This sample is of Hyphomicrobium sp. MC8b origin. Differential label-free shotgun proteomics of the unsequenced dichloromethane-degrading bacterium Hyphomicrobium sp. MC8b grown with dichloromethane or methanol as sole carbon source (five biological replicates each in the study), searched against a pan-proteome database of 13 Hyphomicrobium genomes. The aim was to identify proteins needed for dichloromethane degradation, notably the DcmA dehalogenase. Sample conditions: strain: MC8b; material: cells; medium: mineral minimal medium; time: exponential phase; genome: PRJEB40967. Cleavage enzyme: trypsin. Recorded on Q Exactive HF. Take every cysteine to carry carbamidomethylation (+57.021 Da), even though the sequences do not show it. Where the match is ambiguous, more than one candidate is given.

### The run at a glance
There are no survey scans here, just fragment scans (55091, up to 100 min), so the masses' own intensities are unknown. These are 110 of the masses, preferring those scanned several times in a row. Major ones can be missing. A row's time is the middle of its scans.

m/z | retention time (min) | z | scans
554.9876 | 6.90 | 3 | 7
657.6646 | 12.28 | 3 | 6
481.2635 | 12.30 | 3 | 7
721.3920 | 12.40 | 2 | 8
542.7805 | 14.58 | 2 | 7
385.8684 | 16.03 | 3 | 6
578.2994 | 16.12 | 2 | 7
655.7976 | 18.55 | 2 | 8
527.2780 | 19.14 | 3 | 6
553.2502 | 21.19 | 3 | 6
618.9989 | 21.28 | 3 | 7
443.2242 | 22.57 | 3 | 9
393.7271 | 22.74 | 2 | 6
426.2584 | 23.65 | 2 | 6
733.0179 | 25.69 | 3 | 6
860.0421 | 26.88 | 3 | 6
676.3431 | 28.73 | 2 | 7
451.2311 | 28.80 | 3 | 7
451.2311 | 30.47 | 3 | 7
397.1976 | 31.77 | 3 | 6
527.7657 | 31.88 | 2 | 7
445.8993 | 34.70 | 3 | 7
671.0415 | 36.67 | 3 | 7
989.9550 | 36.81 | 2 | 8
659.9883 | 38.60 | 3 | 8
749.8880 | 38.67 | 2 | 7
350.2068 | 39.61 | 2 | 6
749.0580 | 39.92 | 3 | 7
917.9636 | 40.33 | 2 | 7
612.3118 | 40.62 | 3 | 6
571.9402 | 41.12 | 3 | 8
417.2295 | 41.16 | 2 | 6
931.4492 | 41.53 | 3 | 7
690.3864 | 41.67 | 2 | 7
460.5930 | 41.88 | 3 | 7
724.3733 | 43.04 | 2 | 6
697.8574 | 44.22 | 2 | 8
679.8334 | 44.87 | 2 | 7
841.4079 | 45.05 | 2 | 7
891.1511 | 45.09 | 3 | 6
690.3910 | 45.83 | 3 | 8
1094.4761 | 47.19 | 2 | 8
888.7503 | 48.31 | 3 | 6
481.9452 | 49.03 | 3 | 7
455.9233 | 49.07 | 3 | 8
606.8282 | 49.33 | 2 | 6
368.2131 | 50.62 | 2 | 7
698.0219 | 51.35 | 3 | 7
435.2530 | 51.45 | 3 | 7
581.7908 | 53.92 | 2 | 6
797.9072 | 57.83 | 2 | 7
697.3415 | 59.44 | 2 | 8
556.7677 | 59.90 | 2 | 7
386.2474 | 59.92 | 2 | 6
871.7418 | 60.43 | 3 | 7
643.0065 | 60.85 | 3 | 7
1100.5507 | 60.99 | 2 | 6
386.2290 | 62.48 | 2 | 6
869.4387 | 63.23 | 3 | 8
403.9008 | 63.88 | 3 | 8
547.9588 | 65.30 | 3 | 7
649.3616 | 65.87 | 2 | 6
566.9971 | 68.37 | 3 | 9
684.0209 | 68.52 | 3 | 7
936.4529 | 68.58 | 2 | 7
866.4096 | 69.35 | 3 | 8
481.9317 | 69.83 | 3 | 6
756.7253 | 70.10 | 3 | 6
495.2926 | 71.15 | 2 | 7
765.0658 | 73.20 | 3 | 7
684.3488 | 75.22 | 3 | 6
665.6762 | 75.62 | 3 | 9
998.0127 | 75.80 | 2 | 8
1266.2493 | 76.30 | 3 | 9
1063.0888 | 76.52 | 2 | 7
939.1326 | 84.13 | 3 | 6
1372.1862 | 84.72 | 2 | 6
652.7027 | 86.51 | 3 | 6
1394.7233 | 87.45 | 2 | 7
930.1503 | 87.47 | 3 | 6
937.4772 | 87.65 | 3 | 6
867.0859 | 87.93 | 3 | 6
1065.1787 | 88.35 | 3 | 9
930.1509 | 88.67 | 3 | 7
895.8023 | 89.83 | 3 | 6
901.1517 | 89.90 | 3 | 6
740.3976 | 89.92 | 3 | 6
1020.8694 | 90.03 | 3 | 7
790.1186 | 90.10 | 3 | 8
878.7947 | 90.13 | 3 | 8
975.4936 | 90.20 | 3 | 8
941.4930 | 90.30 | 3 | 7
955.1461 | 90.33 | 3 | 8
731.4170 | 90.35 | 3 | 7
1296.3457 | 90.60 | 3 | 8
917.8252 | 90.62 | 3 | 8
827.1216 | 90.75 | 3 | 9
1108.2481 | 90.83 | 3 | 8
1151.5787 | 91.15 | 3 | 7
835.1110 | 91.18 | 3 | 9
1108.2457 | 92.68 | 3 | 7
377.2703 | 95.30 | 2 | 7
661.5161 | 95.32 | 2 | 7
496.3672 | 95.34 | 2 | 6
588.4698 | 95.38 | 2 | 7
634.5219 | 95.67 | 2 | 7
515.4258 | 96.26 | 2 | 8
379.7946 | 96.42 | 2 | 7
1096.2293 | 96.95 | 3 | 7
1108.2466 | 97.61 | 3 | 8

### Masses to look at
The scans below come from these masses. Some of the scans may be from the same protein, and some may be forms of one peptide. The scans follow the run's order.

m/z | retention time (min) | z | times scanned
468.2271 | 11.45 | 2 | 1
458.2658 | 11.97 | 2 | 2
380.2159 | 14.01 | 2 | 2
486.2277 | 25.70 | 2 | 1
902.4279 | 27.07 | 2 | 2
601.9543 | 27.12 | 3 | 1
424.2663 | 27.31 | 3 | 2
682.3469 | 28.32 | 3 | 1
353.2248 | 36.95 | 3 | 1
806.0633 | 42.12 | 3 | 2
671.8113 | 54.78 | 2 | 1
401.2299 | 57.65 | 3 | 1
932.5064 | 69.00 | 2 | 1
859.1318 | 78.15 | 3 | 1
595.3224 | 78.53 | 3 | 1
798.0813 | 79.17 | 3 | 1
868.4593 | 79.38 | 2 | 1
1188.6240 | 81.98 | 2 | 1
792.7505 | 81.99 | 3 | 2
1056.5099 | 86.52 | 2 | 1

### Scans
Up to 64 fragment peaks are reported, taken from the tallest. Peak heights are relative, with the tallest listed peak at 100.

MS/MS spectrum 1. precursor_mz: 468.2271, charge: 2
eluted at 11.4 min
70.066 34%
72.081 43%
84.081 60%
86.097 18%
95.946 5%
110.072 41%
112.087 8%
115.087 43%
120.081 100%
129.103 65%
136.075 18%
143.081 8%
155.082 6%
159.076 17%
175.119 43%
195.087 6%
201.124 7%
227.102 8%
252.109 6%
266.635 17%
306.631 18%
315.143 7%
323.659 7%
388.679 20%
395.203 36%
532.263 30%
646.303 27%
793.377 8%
Proposed sequence: AAFNHGYR, probability 98%
Ions assigned:
immonium F 120.081
a2 115.087
y1 175.119
immonium H 110.072
y3 395.203
y4 532.263
y5 646.303
y6-NH3++ 388.679
immonium Y 136.075
y4++ 266.635
immonium R-NH3 112.087
b2 143.081
y6 793.377
y5++ 323.659
y5-NH3++ 315.143
int. HG 195.087
int. NH 252.109

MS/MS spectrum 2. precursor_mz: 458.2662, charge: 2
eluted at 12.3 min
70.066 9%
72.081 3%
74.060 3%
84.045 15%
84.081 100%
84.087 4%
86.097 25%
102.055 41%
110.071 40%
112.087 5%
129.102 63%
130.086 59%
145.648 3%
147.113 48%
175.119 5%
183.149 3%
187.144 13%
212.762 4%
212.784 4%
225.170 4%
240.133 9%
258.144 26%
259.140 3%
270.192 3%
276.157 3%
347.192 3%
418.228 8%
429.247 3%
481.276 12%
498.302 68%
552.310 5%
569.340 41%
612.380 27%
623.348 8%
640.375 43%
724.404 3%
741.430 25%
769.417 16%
Proposed sequence: RIIDAAEK, probability 99%
Ions assigned:
immonium K-NH3 84.081
b4 498.302
y1-H2O 129.102
y1-NH3 130.086
y1 147.113
b6 640.375
b5 569.340
immonium E 102.055
a6 612.380
y2-H2O 258.144
immonium L/I 86.097
b7 769.417
immonium E-H2O 84.045
b4-NH3 481.276
y4 418.228
b6-NH3 623.348
b5-NH3 552.310
immonium R-NH3 112.087
b2 270.192
y3 347.192
y2 276.157

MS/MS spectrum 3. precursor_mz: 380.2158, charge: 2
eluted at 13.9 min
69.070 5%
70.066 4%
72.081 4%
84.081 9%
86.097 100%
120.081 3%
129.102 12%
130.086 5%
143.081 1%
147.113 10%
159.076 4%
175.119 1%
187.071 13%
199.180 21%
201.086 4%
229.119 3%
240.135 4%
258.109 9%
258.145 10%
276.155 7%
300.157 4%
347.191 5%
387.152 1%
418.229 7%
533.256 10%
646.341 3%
Relative to scan 2, this peptide measures about 156.10 Da lighter. Recurring here: that scan's y1, y2, y3 and y4.
Proposed sequence: IIDAAEK, probability 99%
Ions assigned:
immonium L/I 86.097
a2 199.180
int. DA 187.071
y1-H2O 129.102
y1 147.113
y2-H2O 258.145
y5 533.256
immonium K-NH3 84.081
int. DAA 258.109
y4 418.229
y2 276.155
y1-NH3 130.086
y3 347.191
int. AE 201.086
int. DA-CO 159.076
int. IDA 300.157
int. ID 229.119
y6 646.341
int. AA 143.081
int. DAAE 387.152

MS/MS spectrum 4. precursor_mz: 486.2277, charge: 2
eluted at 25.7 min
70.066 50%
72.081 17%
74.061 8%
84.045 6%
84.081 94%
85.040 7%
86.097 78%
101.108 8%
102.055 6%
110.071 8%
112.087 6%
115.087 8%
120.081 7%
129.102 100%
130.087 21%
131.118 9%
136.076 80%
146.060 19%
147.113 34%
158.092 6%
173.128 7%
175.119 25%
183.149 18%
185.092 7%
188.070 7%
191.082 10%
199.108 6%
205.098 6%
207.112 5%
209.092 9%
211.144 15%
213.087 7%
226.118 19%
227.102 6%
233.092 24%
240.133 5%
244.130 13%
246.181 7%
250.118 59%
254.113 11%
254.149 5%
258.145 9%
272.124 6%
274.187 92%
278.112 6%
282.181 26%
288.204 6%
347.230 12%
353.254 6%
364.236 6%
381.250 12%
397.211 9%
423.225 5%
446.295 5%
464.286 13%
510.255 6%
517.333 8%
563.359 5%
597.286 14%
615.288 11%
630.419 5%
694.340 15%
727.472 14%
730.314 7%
Proposed sequence: NYPSSFEK, probability 99%
Ions assigned:
y1-H2O 129.102
immonium K-NH3 84.081
immonium Y 136.076
a2 250.118
immonium P 70.066
y1 147.113
y1-NH3 130.087
y6 694.340
y5 597.286
int. PSS-H2O 254.113
y2-H2O 258.145
immonium K 101.108
immonium F 120.081
immonium E-H2O 84.045
y4 510.255
immonium E 102.055
int. PSS 272.124
b2 278.112
y3 423.225

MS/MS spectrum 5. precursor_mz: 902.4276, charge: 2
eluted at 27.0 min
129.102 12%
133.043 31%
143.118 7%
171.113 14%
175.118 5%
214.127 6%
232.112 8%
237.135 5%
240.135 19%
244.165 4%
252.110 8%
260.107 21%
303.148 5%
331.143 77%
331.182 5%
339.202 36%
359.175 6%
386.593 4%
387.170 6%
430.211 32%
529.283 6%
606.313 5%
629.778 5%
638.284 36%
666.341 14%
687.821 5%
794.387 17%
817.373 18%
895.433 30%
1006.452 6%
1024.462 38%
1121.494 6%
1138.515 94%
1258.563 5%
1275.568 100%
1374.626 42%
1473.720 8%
Proposed sequence: AVCVVHNETSTGCLTR, probability 99%
Ions assigned:
y11 1275.568
y10 1138.515
b3 331.143
y12 1374.626
y9 1024.462
y11++ 638.284
b4 430.211
immonium C(cam) 133.043
y8 895.433
int. VC 260.107
y14++ 817.373
y7 794.387
b2 171.113
b6 666.341
int. HN 252.110
int. VC-CO 232.112
y13 1473.720
a2 143.118
b5 529.283
y9-H2O 1006.452
y10-NH3 1121.494
int. VCV 359.175
int. VH 237.135
y5 606.313
a3 303.148
y11-NH3++ 629.778
y1 175.118
y11-NH3 1258.563
y12++ 687.821

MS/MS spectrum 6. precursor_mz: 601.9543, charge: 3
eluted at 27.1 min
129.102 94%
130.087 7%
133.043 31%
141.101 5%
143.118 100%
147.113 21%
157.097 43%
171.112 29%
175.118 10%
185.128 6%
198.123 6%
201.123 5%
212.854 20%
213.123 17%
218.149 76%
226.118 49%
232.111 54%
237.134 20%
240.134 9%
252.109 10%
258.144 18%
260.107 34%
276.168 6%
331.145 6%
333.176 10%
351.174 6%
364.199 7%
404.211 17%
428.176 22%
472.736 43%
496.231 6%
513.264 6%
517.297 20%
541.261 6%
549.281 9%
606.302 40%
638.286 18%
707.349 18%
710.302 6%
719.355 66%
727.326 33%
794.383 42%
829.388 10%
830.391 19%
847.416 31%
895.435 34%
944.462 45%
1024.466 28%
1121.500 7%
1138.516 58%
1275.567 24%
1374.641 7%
Same neutral mass as scan 5, at another charge and at about the same time. Recurring here: scan 5's y5, y7, y8, y9, y10, y11, y11++ and y12.
Proposed sequence: AVCVVHNETSTGCLTR, probability 99%
Ions assigned:
a2 143.118
y10 1138.516
y7 794.383
y5 606.302
y8 895.435
immonium C(cam) 133.043
b2 171.112
y9 1024.466
y11 1275.567
y6 707.349
y11++ 638.286
y1 175.118
y4 549.281
y10-NH3 1121.500
y12 1374.641
b3 331.145
int. CVVH 496.231
y2 276.168
Probably co-isolated: GVTPQSDIADAK (2+), giving y1 147.113, b2 157.097, y2 218.149, b3 258.144, y3 333.176, y4 404.211, y5 517.297, y7 719.355, y8 847.416, y9 944.462

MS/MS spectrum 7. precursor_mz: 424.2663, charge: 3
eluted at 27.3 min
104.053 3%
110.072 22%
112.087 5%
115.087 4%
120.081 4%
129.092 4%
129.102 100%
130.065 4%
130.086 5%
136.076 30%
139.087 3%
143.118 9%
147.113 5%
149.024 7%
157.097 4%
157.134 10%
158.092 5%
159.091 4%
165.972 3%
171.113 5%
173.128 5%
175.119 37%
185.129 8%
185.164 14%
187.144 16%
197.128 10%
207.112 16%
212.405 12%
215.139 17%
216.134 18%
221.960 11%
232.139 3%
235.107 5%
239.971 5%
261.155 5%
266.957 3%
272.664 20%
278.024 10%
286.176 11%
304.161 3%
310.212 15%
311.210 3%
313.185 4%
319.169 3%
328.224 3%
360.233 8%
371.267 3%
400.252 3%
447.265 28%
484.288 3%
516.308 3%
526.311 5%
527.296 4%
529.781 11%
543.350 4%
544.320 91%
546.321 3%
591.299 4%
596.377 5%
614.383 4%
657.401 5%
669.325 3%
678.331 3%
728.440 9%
Proposed sequence: SKLTLAIPSKGR, probability 98%
Ions assigned:
y5 544.320
y1 175.119
y4 447.265
y5++ 272.664
b2 216.134
int. LTL-H2O 310.212
int. TLA 286.176
y7 728.440
y3 360.233
immonium R-NH3 112.087
y6 657.401
y5-H2O 526.311
y1-NH3 158.092
b6-H2O 596.377
b5 543.350
int. PSK 313.185
b6 614.383
y5-NH3 527.296
y2 232.139
b3-H2O 311.210
int. LTL 328.224

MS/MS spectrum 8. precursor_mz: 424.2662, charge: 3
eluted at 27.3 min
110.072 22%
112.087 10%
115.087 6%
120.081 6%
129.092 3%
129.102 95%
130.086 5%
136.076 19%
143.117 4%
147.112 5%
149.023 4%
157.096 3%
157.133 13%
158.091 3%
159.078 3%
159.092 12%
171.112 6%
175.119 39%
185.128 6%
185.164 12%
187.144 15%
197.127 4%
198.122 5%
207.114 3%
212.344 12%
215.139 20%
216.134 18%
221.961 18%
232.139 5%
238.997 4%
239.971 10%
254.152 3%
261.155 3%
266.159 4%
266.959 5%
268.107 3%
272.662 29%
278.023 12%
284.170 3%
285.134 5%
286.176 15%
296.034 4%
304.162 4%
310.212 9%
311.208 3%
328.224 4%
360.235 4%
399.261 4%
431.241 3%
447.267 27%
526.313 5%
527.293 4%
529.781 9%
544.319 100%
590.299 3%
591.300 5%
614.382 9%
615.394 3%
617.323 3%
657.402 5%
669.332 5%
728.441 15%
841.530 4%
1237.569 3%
Same precursor as scan 7 and at about the same time. The peaks in common include scan 7's y1, y2, y3, y4, y5, y5++, y6 and y7.
Proposed sequence: SKLTLAIPSKGR, probability 98%
Ions assigned:
y5 544.319
y1 175.119
y5++ 272.662
y4 447.267
b2 216.134
y7 728.441
int. TLA 286.176
immonium R-NH3 112.087
int. LTL-H2O 310.212
b6 614.382
y2 232.139
y6 657.402
b2-H2O 198.122
int. LTLA 399.261
y5-NH3 527.293
int. LTL 328.224
y3 360.235
y8 841.530
y1-NH3 158.091
b3-H2O 311.208

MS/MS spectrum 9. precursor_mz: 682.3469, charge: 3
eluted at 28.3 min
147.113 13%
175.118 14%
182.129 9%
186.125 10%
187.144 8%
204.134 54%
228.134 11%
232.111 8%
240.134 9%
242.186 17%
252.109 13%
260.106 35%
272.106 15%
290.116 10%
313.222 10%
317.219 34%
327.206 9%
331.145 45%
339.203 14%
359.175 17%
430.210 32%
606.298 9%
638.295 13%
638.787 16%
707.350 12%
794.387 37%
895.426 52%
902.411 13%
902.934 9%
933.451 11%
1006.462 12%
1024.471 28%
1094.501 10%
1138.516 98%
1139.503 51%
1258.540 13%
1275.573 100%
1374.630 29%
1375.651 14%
Relative to scan 6, this peptide measures about 241.18 Da heavier. Shared peaks include that scan's y6, y7, y8, y9, y10, y11, y11++ and y12.
Proposed sequence: IKAVCVVHNETSTGCLTR, probability 99%
Ions assigned:
y11 1275.573
y10 1138.516
y8 895.426
int. AVC 331.145
y7 794.387
int. VC 260.106
int. AVCV 430.210
y12 1374.630
y9 1024.471
int. VCV 359.175
b2 242.186
y1 175.118
int. HN 252.109
y11-NH3 1258.540
y11++ 638.295
y16++ 902.411
y9-H2O 1006.462
y6 707.350
y3-H2O++ 186.125
b3 313.222
y5 606.298
int. VC-CO 232.111

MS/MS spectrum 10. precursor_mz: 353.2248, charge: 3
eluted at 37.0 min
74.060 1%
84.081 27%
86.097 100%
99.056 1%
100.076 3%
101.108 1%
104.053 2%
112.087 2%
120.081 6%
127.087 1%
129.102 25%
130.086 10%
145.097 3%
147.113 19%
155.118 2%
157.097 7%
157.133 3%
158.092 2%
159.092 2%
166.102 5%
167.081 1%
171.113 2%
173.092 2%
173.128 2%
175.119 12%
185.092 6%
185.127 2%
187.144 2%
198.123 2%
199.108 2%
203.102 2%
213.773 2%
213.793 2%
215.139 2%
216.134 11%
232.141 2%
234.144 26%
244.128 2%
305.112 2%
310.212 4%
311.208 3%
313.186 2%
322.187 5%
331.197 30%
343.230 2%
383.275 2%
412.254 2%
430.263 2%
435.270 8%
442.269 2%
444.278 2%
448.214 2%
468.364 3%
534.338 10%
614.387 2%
Compared with scan 8, this peptide measures about 213.12 Da lighter. Shared peaks include scan 8's b2 and b6. Shifted by that mass, divided by the ion's charge: that scan's y3 to 147.113 (y1 here), y4 to 234.144 (y2 here), y5 to 331.197 (y3 here), y5++ to 166.102 (y3++ here), y6 to 444.278 (y4 here).
Proposed sequence: SKLTLAIPSK, probability 99%
Ions assigned:
immonium L/I 86.097
y3 331.197
immonium K-NH3 84.081
y2 234.144
y1-H2O 129.102
y1 147.113
b2 216.134
y1-NH3 130.086
y3-H2O++ 157.097
int. PS 185.092
y3++ 166.102
int. LA-CO 157.133
b3-H2O 311.208
int. LT-CO 187.144
b4-H2O 412.254
b2-H2O 198.123
y3-H2O 313.186
y4 444.278
b4 430.263
b6 614.387
b2-NH3 199.108
int. LT 215.139
int. LA 185.127
int. PS-H2O 167.081
immonium K 101.108
y1++ 74.060

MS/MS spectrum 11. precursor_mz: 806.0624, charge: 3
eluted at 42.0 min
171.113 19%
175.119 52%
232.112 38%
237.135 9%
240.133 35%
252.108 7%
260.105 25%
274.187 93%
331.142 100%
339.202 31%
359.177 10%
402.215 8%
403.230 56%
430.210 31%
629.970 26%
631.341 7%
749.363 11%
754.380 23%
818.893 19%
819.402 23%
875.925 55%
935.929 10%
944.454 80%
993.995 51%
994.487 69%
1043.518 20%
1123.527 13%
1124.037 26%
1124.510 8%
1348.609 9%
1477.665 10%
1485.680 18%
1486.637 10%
Compared with scan 6, this peptide measures about 612.32 Da heavier. The peaks in common include that scan's b2, b3 and y1. Shifted by that mass, divided by the ion's charge: scan 6's y11++ to 944.454 (y16++ here).
Proposed sequence: AVCVVHNETSTGCLTRLDEVR, probability 99%
Ions assigned:
b3 331.142
y2 274.187
y16++ 944.454
y3 403.230
y15++ 875.925
y1 175.119
y17++ 993.995
int. VC-CO 232.112
b4 430.210
y19++ 13C 1124.037
int. VC 260.105
y14++ 13C 819.402
y13++ 754.380
y18++ 1043.518
y14++ 818.893
b2 171.113
y19++ 1123.527
y19+++ 749.363
y16-NH3++ 935.929
int. VCV 359.177
int. VH 237.135
a4 402.215
int. HN 252.108
y5 631.341

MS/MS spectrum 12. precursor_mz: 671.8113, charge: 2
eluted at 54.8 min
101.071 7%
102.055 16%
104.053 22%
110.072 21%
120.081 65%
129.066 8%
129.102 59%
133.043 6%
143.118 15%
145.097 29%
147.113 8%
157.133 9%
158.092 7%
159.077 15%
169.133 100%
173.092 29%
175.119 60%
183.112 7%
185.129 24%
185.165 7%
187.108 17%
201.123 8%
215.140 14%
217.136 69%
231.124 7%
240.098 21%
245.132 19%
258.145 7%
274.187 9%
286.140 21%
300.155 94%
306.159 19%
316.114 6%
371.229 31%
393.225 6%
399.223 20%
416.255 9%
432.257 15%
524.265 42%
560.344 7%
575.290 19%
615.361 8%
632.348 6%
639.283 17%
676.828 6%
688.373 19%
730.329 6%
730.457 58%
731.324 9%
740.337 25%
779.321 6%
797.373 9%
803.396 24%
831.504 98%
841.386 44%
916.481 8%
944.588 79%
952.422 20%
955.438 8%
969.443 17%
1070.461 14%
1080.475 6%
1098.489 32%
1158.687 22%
Proposed sequence: LMEQTTDMFAR, probability 99%
Ions assigned:
a2 217.136
immonium F 120.081
y1 175.119
y7 841.386
y4 524.265
y9 1098.489
y6 740.337
immonium M 104.053
y8-NH3 952.422
b2 245.132
y8 969.443
immonium E 102.055
immonium Q 101.071
y1-NH3 158.092
y3 393.225
y9-H2O 1080.475

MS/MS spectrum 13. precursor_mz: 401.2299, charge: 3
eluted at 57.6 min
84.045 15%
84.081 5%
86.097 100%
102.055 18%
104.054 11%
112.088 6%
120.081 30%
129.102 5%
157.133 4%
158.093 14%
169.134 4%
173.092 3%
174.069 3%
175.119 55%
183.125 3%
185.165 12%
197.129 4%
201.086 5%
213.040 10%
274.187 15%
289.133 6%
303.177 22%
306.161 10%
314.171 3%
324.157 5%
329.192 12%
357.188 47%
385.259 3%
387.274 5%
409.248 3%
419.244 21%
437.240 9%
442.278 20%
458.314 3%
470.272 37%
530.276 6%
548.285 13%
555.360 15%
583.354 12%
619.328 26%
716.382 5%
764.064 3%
Proposed sequence: RAEILAELMR, probability 99%
Ions assigned:
immonium L/I 86.097
y1 175.119
b3 357.188
b4 470.272
y5 619.328
y3 419.244
a4 442.278
immonium E 102.055
a5 555.360
immonium E-H2O 84.045
y1-NH3 158.093
y4 548.285
a3 329.192
b5 583.354
immonium M 104.054
y2 306.161
immonium R-NH3 112.088
y4-H2O 530.276
y2-NH3 289.133
int. AE 201.086
int. AEI 314.171
int. AE-CO 173.092

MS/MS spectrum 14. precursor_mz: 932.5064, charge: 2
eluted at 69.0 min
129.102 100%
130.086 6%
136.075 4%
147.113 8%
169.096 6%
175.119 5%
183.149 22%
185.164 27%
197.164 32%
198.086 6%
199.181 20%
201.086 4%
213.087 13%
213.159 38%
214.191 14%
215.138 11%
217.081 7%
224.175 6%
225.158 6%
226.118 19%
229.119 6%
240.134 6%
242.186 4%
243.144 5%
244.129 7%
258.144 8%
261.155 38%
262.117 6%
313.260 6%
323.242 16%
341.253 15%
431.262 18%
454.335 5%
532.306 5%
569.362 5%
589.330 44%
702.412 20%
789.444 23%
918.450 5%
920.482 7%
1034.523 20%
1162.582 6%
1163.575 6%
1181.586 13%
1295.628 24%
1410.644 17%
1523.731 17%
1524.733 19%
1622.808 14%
Proposed sequence: KIVLDNFNMSLGTGLNK, probability 99%
Ions assigned:
y1-H2O 129.102
y6 589.330
int. IV 213.159
y2 261.155
int. IV-CO 185.164
y12 1295.628
y8 789.444
y10 1034.523
y7 702.412
y14 13C 1524.733
y4 431.262
y14 1523.731
y13 1410.644
b3-H2O 323.242
b3 341.253
y15 1622.808
a2 214.191
y11 1181.586
int. SLG 258.144
y1 147.113
y2-NH3 244.129
y9 920.482
int. NF 262.117
y11-H2O 1163.575
int. SLG-H2O 240.134
b10 1162.582
y1-NH3 130.086
b2-H2O 224.175
int. LD 229.119
a3 313.260
b2-NH3 225.158
b4 454.335
y5 532.306
y2-H2O 243.144
b5 569.362
b2 242.186

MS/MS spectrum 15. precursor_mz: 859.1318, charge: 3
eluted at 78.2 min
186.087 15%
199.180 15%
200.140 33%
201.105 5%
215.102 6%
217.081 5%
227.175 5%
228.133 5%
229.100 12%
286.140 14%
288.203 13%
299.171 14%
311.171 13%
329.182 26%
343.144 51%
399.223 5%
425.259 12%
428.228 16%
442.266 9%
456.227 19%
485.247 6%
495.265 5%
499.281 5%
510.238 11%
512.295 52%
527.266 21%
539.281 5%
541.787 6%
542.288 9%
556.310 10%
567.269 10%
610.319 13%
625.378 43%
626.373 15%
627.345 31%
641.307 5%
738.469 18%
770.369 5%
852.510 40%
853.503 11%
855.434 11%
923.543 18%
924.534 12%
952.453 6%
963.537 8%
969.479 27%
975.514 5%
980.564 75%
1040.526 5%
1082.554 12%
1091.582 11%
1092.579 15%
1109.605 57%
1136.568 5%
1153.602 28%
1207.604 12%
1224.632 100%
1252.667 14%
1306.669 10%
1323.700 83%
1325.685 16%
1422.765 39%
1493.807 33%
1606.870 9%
Proposed sequence: AKEIGQPMNIAVVDEGANLISHIR, probability 90%
Ions assigned:
y11 1224.632
y12 1323.700
y9 980.564
y10 1109.605
y4 512.295
int. PMN 343.144
y5 625.378
y7 852.510
y13 1422.765
b2 200.140
y14 1493.807
b6 627.345
b11 1153.602
b9 969.479
b3 329.182
int. PMNIA 527.266
int. PMNI 456.227
y8 923.543
y6 738.469
b8++ 428.228
int. LI-CO 199.180
int. GQ 186.087
y10-NH3 1092.579
b12 1252.667
int. IGQ 299.171
y2 288.203
b6-NH3 610.319
b3-H2O 311.171
b10 1082.554
int. PM 229.100
y3 425.259
y11-NH3 1207.604
y10-H2O 1091.582
b8 855.434
y12-NH3 1306.669
b4 442.266
y15 1606.870
y9-NH3 963.537
b10++ 541.787
int. VD 215.102
b9++ 485.247
b9-NH3 952.453
int. NI 228.133
b11-NH3 1136.568
int. PM-CO 201.105
b5 499.281
y4-NH3 495.265
int. LI 227.175

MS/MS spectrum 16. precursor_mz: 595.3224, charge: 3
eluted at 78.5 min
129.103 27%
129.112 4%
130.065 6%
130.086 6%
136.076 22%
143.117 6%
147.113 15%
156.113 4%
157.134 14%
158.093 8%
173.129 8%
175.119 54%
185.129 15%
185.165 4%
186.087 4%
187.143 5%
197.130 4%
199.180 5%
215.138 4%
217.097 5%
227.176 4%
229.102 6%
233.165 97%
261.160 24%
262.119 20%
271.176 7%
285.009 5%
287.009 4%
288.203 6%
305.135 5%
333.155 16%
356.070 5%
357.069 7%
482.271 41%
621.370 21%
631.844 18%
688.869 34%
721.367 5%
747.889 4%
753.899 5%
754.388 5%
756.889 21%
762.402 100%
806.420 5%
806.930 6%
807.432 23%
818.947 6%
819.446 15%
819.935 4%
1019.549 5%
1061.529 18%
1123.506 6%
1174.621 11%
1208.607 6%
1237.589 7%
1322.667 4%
Proposed sequence: FLFNAIDRGEGYLLR, probability 99%
Ions assigned:
y13++ 762.402
a2 233.165
y1 175.119
y8++ 482.271
y12++ 688.869
b2 261.160
y7 807.432
immonium Y 136.076
y5 621.370
int. FN 262.119
y9-NH3 1061.529
y11++ 631.844
int. FNA 333.155
int. AI 185.129
int. AI-CO 157.134
y10-NH3 1174.621
y1-NH3 158.093
y2-NH3 271.176
y14++ 818.947
y2 288.203
int. LL-CO 199.180
y13-NH3++ 753.899
int. NA 186.087
int. LL 227.176

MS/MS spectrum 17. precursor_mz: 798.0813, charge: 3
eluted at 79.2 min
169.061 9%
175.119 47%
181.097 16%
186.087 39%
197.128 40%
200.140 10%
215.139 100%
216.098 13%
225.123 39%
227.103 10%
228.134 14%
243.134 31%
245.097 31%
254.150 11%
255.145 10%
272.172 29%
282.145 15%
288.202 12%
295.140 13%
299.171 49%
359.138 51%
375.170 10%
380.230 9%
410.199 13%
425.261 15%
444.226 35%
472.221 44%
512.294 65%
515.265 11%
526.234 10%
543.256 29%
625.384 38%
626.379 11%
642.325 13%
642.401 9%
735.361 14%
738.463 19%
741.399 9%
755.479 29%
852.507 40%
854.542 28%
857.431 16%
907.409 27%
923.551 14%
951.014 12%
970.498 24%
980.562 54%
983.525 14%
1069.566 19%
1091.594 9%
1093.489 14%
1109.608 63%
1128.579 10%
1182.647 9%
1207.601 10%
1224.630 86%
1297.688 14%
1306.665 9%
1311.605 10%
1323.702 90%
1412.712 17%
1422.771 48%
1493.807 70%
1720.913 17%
Against scan 15, this peptide measures about 183.15 Da lighter. The peaks in common include that scan's y7, y8, y9, y10, y11, y12, y13 and y14.
Proposed sequence: EIGQPM[Oxidation]NIAVVDEGANLISHIR, probability 99%
Ions assigned:
a2 215.139
y12 1323.702
y11 1224.630
y14 1493.807
y4 512.294
y10 1109.608
y9 980.562
int. PM[Oxidation]N 359.138
int. IGQ 299.171
y13 1422.771
y1 175.119
int. PM[Oxidation]NI 472.221
y7 852.507
b2-H2O 225.123
int. GQ 186.087
y5 625.384
b2 243.134
int. PM[Oxidation] 245.097
int. PM[Oxidation]NIA 543.256
y6 738.463
b3-H2O 282.145
y3 425.261
y8 923.551
int. NI 228.134
int. PM[Oxidation]NIAV 642.325
b4-H2O 410.199
y2 288.202
int. NI-CO 200.140
y11-NH3 1207.601
int. M[Oxidation]NI 375.170
y10-H2O 1091.594
y12-NH3 1306.665

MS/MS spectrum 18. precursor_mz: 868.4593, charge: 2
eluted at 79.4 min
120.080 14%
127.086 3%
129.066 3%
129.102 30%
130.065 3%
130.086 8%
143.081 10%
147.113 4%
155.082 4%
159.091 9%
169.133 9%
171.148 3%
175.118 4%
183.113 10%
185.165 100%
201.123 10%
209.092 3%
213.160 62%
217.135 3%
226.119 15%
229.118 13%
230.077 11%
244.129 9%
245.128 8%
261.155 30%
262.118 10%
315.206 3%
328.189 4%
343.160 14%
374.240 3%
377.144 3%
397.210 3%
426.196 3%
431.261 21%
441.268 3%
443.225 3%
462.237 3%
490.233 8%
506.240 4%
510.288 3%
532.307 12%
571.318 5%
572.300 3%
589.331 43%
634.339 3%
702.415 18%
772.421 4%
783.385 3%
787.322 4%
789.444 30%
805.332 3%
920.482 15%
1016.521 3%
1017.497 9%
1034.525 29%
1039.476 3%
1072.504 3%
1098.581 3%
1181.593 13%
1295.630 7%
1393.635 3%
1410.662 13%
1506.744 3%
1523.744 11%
Against scan 14, this peptide measures about 128.09 Da lighter. Recurring here: that scan's y7, y8, y9, y10, y11, y12, y13 and y14. Moved by the same mass: that scan's b3 to 213.160 (b2 here), b5 to 441.268 (b4 here).
Proposed sequence: IVLDNFNMSLGTGLNK, probability 99%
Ions assigned:
a2 185.165
b2 213.160
y6 589.331
y2 261.155
y8 789.444
y1-H2O 129.102
y10 1034.525
y4 431.261
y7 702.415
y9 920.482
int. LDN 343.160
immonium F 120.080
y11 1181.593
y13 1410.662
int. LD 229.118
y5 532.307
y14 1523.744
int. DN 230.077
int. SL 201.123
int. SL-H2O 183.113
int. NF 262.118
y2-NH3 244.129
y10-NH3 1017.497
y1-NH3 130.086
y12 1295.630
y6-H2O 571.318
int. VLD 328.189
y8-NH3 772.421
y1 147.113
int. DNF 377.144
y3 374.240
y13-NH3 1393.635
y10-H2O 1016.521
y6-NH3 572.300
b4 441.268

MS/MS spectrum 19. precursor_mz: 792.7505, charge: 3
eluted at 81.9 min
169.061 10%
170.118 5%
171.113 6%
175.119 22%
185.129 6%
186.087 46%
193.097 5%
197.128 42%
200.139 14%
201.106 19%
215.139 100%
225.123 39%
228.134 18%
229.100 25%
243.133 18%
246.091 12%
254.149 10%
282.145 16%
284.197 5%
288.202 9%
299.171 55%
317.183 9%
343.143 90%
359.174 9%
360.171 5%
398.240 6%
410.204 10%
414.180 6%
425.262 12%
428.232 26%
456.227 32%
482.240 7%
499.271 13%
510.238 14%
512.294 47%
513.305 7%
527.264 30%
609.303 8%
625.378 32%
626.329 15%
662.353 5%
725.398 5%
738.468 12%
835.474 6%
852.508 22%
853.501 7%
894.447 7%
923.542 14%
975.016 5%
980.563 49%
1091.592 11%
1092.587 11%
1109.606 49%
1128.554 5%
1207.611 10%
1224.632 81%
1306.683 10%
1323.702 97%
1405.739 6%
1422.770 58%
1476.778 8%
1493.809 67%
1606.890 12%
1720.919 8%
Against scan 17, this peptide measures about 15.99 Da lighter. The peaks in common include that scan's y7, y8, y9, y10, y11, y12, y13 and y14.
Proposed sequence: EIGQPMNIAVVDEGANLISHIR, probability 99%
Ions assigned:
a2 215.139
y12 1323.702
int. PMN 343.143
y11 1224.632
y14 1493.809
y13 1422.770
int. IGQ 299.171
y9 980.563
y10 1109.606
y4 512.294
int. GQ 186.087
b2-H2O 225.123
int. PMNI 456.227
y5 625.378
int. PMNIA 527.264
int. PM 229.100
y7 852.508
y1 175.119
int. PM-CO 201.106
int. NI 228.134
b2 243.133
b3-H2O 282.145
int. PMNIAV 626.329
int. NI-CO 200.139
y8 923.542
y6 738.468
y15 1606.890
y3 425.262
int. MN 246.091
y10-NH3 1092.587
y10-H2O 1091.592
y11-NH3 1207.611
y12-NH3 1306.683
b4-H2O 410.204
int. MNI 359.174
y2 288.202
y16 1720.919
y14-NH3 1476.778
int. IA 185.129
int. GQPM 414.180
int. IG 171.113
int. NIAV 398.240
y7-NH3 835.474
y13-NH3 1405.739
int. IAV 284.197
y18++ 975.016
y12++ 662.353

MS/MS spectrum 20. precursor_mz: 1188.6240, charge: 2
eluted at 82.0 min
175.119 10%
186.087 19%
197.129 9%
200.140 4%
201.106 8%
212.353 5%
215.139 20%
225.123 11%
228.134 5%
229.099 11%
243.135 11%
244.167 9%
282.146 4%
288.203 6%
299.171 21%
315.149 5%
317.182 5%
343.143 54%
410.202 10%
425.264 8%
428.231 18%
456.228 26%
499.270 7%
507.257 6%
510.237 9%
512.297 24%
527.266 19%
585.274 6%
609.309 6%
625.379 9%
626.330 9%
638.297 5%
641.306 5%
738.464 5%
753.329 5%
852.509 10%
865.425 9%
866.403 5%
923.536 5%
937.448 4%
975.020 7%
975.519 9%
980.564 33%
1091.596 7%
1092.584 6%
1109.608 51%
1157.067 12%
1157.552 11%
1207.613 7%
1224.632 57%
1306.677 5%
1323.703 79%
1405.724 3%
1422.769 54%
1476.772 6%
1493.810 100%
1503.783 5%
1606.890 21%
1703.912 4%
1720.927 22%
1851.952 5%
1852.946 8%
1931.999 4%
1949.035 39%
The same neutral mass as scan 19, in a different charge state and at about the same time. Recurring here: that scan's y10, y11, y12, y13, y14, y15, y16 and y18++.
Proposed sequence: EIGQPMNIAVVDEGANLISHIR, probability 99%
Ions assigned:
y14 1493.810
y12 1323.703
y11 1224.632
y13 1422.769
int. PMN 343.143
y10 1109.608
y18 1949.035
y9 980.564
int. PMNI 456.228
y4 512.297
y16 1720.927
y15 1606.890
int. IGQ 299.171
a2 215.139
int. GQ 186.087
int. PMNIA 527.266
b2-H2O 225.123
b2 243.135
int. PM 229.099
y7 852.509
y1 175.119
b4-H2O 410.202
y5 625.379
y18++ 13C 975.519
b8-H2O 865.425
int. PMNIAV 626.330
y3 425.264
int. PM-CO 201.106
y11-NH3 1207.613
y10-H2O 1091.596
y18++ 975.020
y14-NH3 1476.772
y10-NH3 1092.584
y2 288.203
b5-H2O 507.257
y8 923.536
b6-H2O 638.297
int. NI 228.134
b8-NH3 866.403
b7-NH3 753.329
y12-NH3 1306.677
y6 738.464
y18-NH3 1931.999
int. NI-CO 200.140
b9-NH3 937.448
b3-H2O 282.146
y16-NH3 1703.912

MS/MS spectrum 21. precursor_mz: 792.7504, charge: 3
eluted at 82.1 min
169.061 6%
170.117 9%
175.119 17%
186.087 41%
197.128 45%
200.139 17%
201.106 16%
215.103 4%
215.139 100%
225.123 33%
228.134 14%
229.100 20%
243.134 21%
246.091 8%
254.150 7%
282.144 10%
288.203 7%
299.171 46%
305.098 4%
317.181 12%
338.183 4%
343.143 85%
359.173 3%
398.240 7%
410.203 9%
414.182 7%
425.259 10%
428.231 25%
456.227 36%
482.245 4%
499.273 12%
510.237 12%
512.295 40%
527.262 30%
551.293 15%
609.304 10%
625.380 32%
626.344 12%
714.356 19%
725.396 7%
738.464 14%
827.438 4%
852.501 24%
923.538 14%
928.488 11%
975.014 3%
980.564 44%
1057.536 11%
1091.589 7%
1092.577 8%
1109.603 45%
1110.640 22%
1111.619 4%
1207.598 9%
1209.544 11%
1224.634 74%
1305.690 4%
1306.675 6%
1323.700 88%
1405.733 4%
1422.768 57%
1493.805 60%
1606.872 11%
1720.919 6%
Same precursor as scan 19 and at about the same time. Shared peaks include scan 19's y10, y11, y12, y13, y14, y15, y16 and y18++.
Proposed sequence: EIGQPMNIAVVDEGANLISHIR, probability 99%
Ions assigned:
a2 215.139
y12 1323.700
int. PMN 343.143
y11 1224.634
y14 1493.805
y13 1422.768
int. IGQ 299.171
y10 1109.603
y9 980.564
int. GQ 186.087
y4 512.295
int. PMNI 456.227
b2-H2O 225.123
y5 625.380
int. PMNIA 527.262
y7 852.501
b2 243.134
int. PM 229.100
int. NI-CO 200.139
y1 175.119
int. PM-CO 201.106
y8 923.538
int. NI 228.134
y6 738.464
y15 1606.872
b3-H2O 282.144
y3 425.259
b4-H2O 410.203
y11-NH3 1207.598
y10-NH3 1092.577
int. MN 246.091
int. NIAV 398.240
int. GQPM 414.182
y10-H2O 1091.589
y2 288.203
y12-NH3 1306.675
y16 1720.919
int. VD 215.103
y12-H2O 1305.690
y13-NH3 1405.733
int. MNI 359.173
y18++ 975.014
Probably co-isolated: FKQVDDDFDVIETLYGVGYR (3+), giving y2 338.183, y5 551.293, y6 714.356, y7 827.438, y8 928.488, y9 1057.536, b10 1209.544

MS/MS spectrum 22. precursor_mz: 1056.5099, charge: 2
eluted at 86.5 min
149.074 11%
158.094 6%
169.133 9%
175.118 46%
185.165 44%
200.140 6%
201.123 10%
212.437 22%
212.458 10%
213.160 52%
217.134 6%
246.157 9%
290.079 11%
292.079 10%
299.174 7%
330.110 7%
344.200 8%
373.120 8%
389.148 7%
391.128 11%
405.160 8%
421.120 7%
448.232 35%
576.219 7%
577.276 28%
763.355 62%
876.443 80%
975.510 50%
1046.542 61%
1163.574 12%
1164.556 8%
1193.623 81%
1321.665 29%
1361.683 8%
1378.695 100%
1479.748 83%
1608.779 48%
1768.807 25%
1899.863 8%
Proposed sequence: VLMCETGQFAVLWEAMAR, probability 99%
Ions assigned:
y12 1378.695
y13 1479.748
y10 1193.623
y7 876.443
y6 763.355
y9 1046.542
b2 213.160
y8 975.510
y14 1608.779
y1 175.118
a2 185.165
y4 448.232
y11 1321.665
y5 577.276
y15 1768.807
int. CET 391.128
int. CE 290.079
int. MC 292.079
y2 246.157
int. LMC 405.160
b3 344.200
y12-NH3 1361.683
y16 1899.863
int. CET-H2O 373.120
int. MCE 421.120
y1-NH3 158.094

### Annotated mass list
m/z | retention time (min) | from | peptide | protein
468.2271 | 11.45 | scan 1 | AAFNHGYR | Nicotinamidase-related amidase (A0A1I7MV85)
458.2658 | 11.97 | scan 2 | RIIDAAEK | Uncharacterized conserved protein GlcG, DUF336 family (A0A1I7NSI8)
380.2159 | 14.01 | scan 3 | IIDAAEK | Uncharacterized conserved protein GlcG, DUF336 family (A0A1I7NSI8)
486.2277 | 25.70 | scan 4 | NYPSSFEK | Nicotinamidase-related amidase (A0A1I7MV85)
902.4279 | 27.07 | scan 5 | AVCVVHNETSTGCLTR | Serine--glyoxylate aminotransferase (A0A1I7NM13)
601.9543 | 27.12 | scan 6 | AVCVVHNETSTGCLTR | Serine--glyoxylate aminotransferase (A0A1I7NM13)
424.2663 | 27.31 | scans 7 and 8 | SKLTLAIPSKGR | ATP phosphoribosyltransferase (A0A1I7NLE0)
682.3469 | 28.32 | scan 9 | IKAVCVVHNETSTGCLTR | Serine--glyoxylate aminotransferase (A0A1I7NM13)
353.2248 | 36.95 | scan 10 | SKLTLAIPSK | ATP phosphoribosyltransferase (A0A1I7NLE0)
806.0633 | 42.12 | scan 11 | AVCVVHNETSTGCLTRLDEVR | Serine--glyoxylate aminotransferase (A0A1I7NM13)
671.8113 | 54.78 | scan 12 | LMEQTTDMFAR | ATP phosphoribosyltransferase (A0A1I7NLE0)
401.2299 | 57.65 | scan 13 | RAEILAELMR | a variant or close relative of murC
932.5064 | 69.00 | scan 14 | KIVLDNFNMSLGTGLNK | Serine--glyoxylate aminotransferase (A0A1I7NM13)
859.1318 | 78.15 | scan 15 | AKEIGQPMNIAVVDEGANLISHIR | Uncharacterized conserved protein GlcG, DUF336 family (A0A1I7NSI8)
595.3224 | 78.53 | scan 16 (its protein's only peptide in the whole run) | FLFNAIDRGEGYLLR | Rhomboid family protein (N0B2S5) (rests on one peptide)
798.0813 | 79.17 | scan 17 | EIGQPM[Oxidation]NIAVVDEGANLISHIR | Uncharacterized conserved protein GlcG, DUF336 family (A0A1I7NSI8)
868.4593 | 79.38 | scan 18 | IVLDNFNMSLGTGLNK | Serine--glyoxylate aminotransferase (A0A1I7NM13)
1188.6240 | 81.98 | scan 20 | EIGQPMNIAVVDEGANLISHIR | Uncharacterized conserved protein GlcG, DUF336 family (A0A1I7NSI8)
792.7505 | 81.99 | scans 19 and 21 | EIGQPMNIAVVDEGANLISHIR | Uncharacterized conserved protein GlcG, DUF336 family (A0A1I7NSI8)
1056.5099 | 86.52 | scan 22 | VLMCETGQFAVLWEAMAR | Serine--glyoxylate aminotransferase (A0A1I7NM13)

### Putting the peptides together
- Scans 1 and 4: 2 peptides of Nicotinamidase-related amidase (SAMN04488557_0396, A0A1I7MV85, Hyphomicrobium facile). These scans cover residues 103-110 and 142-149 of its 199 residues.
- Scans 2, 3, 15, 17, 19, 20 and 21: 4 peptides of Uncharacterized conserved protein GlcG, DUF336 family (SAMN04488557_3232, A0A1I7NSI8, Hyphomicrobium facile). These scans cover residues 9-16 and 18-41 of its 134 residues.
- Scans 5, 6, 9, 11, 14, 18 and 22: 6 peptides of Serine--glyoxylate aminotransferase (SAMN04488557_2637, A0A1I7NM13, Hyphomicrobium facile). These scans cover residues 87-104, 138-160 and 323-339 of its 400 residues.
- Scans 7, 8, 10 and 12: 3 peptides of ATP phosphoribosyltransferase (SAMN04488557_2582, A0A1I7NLE0, Hyphomicrobium facile). These scans cover residues 2-24 of its 241 residues.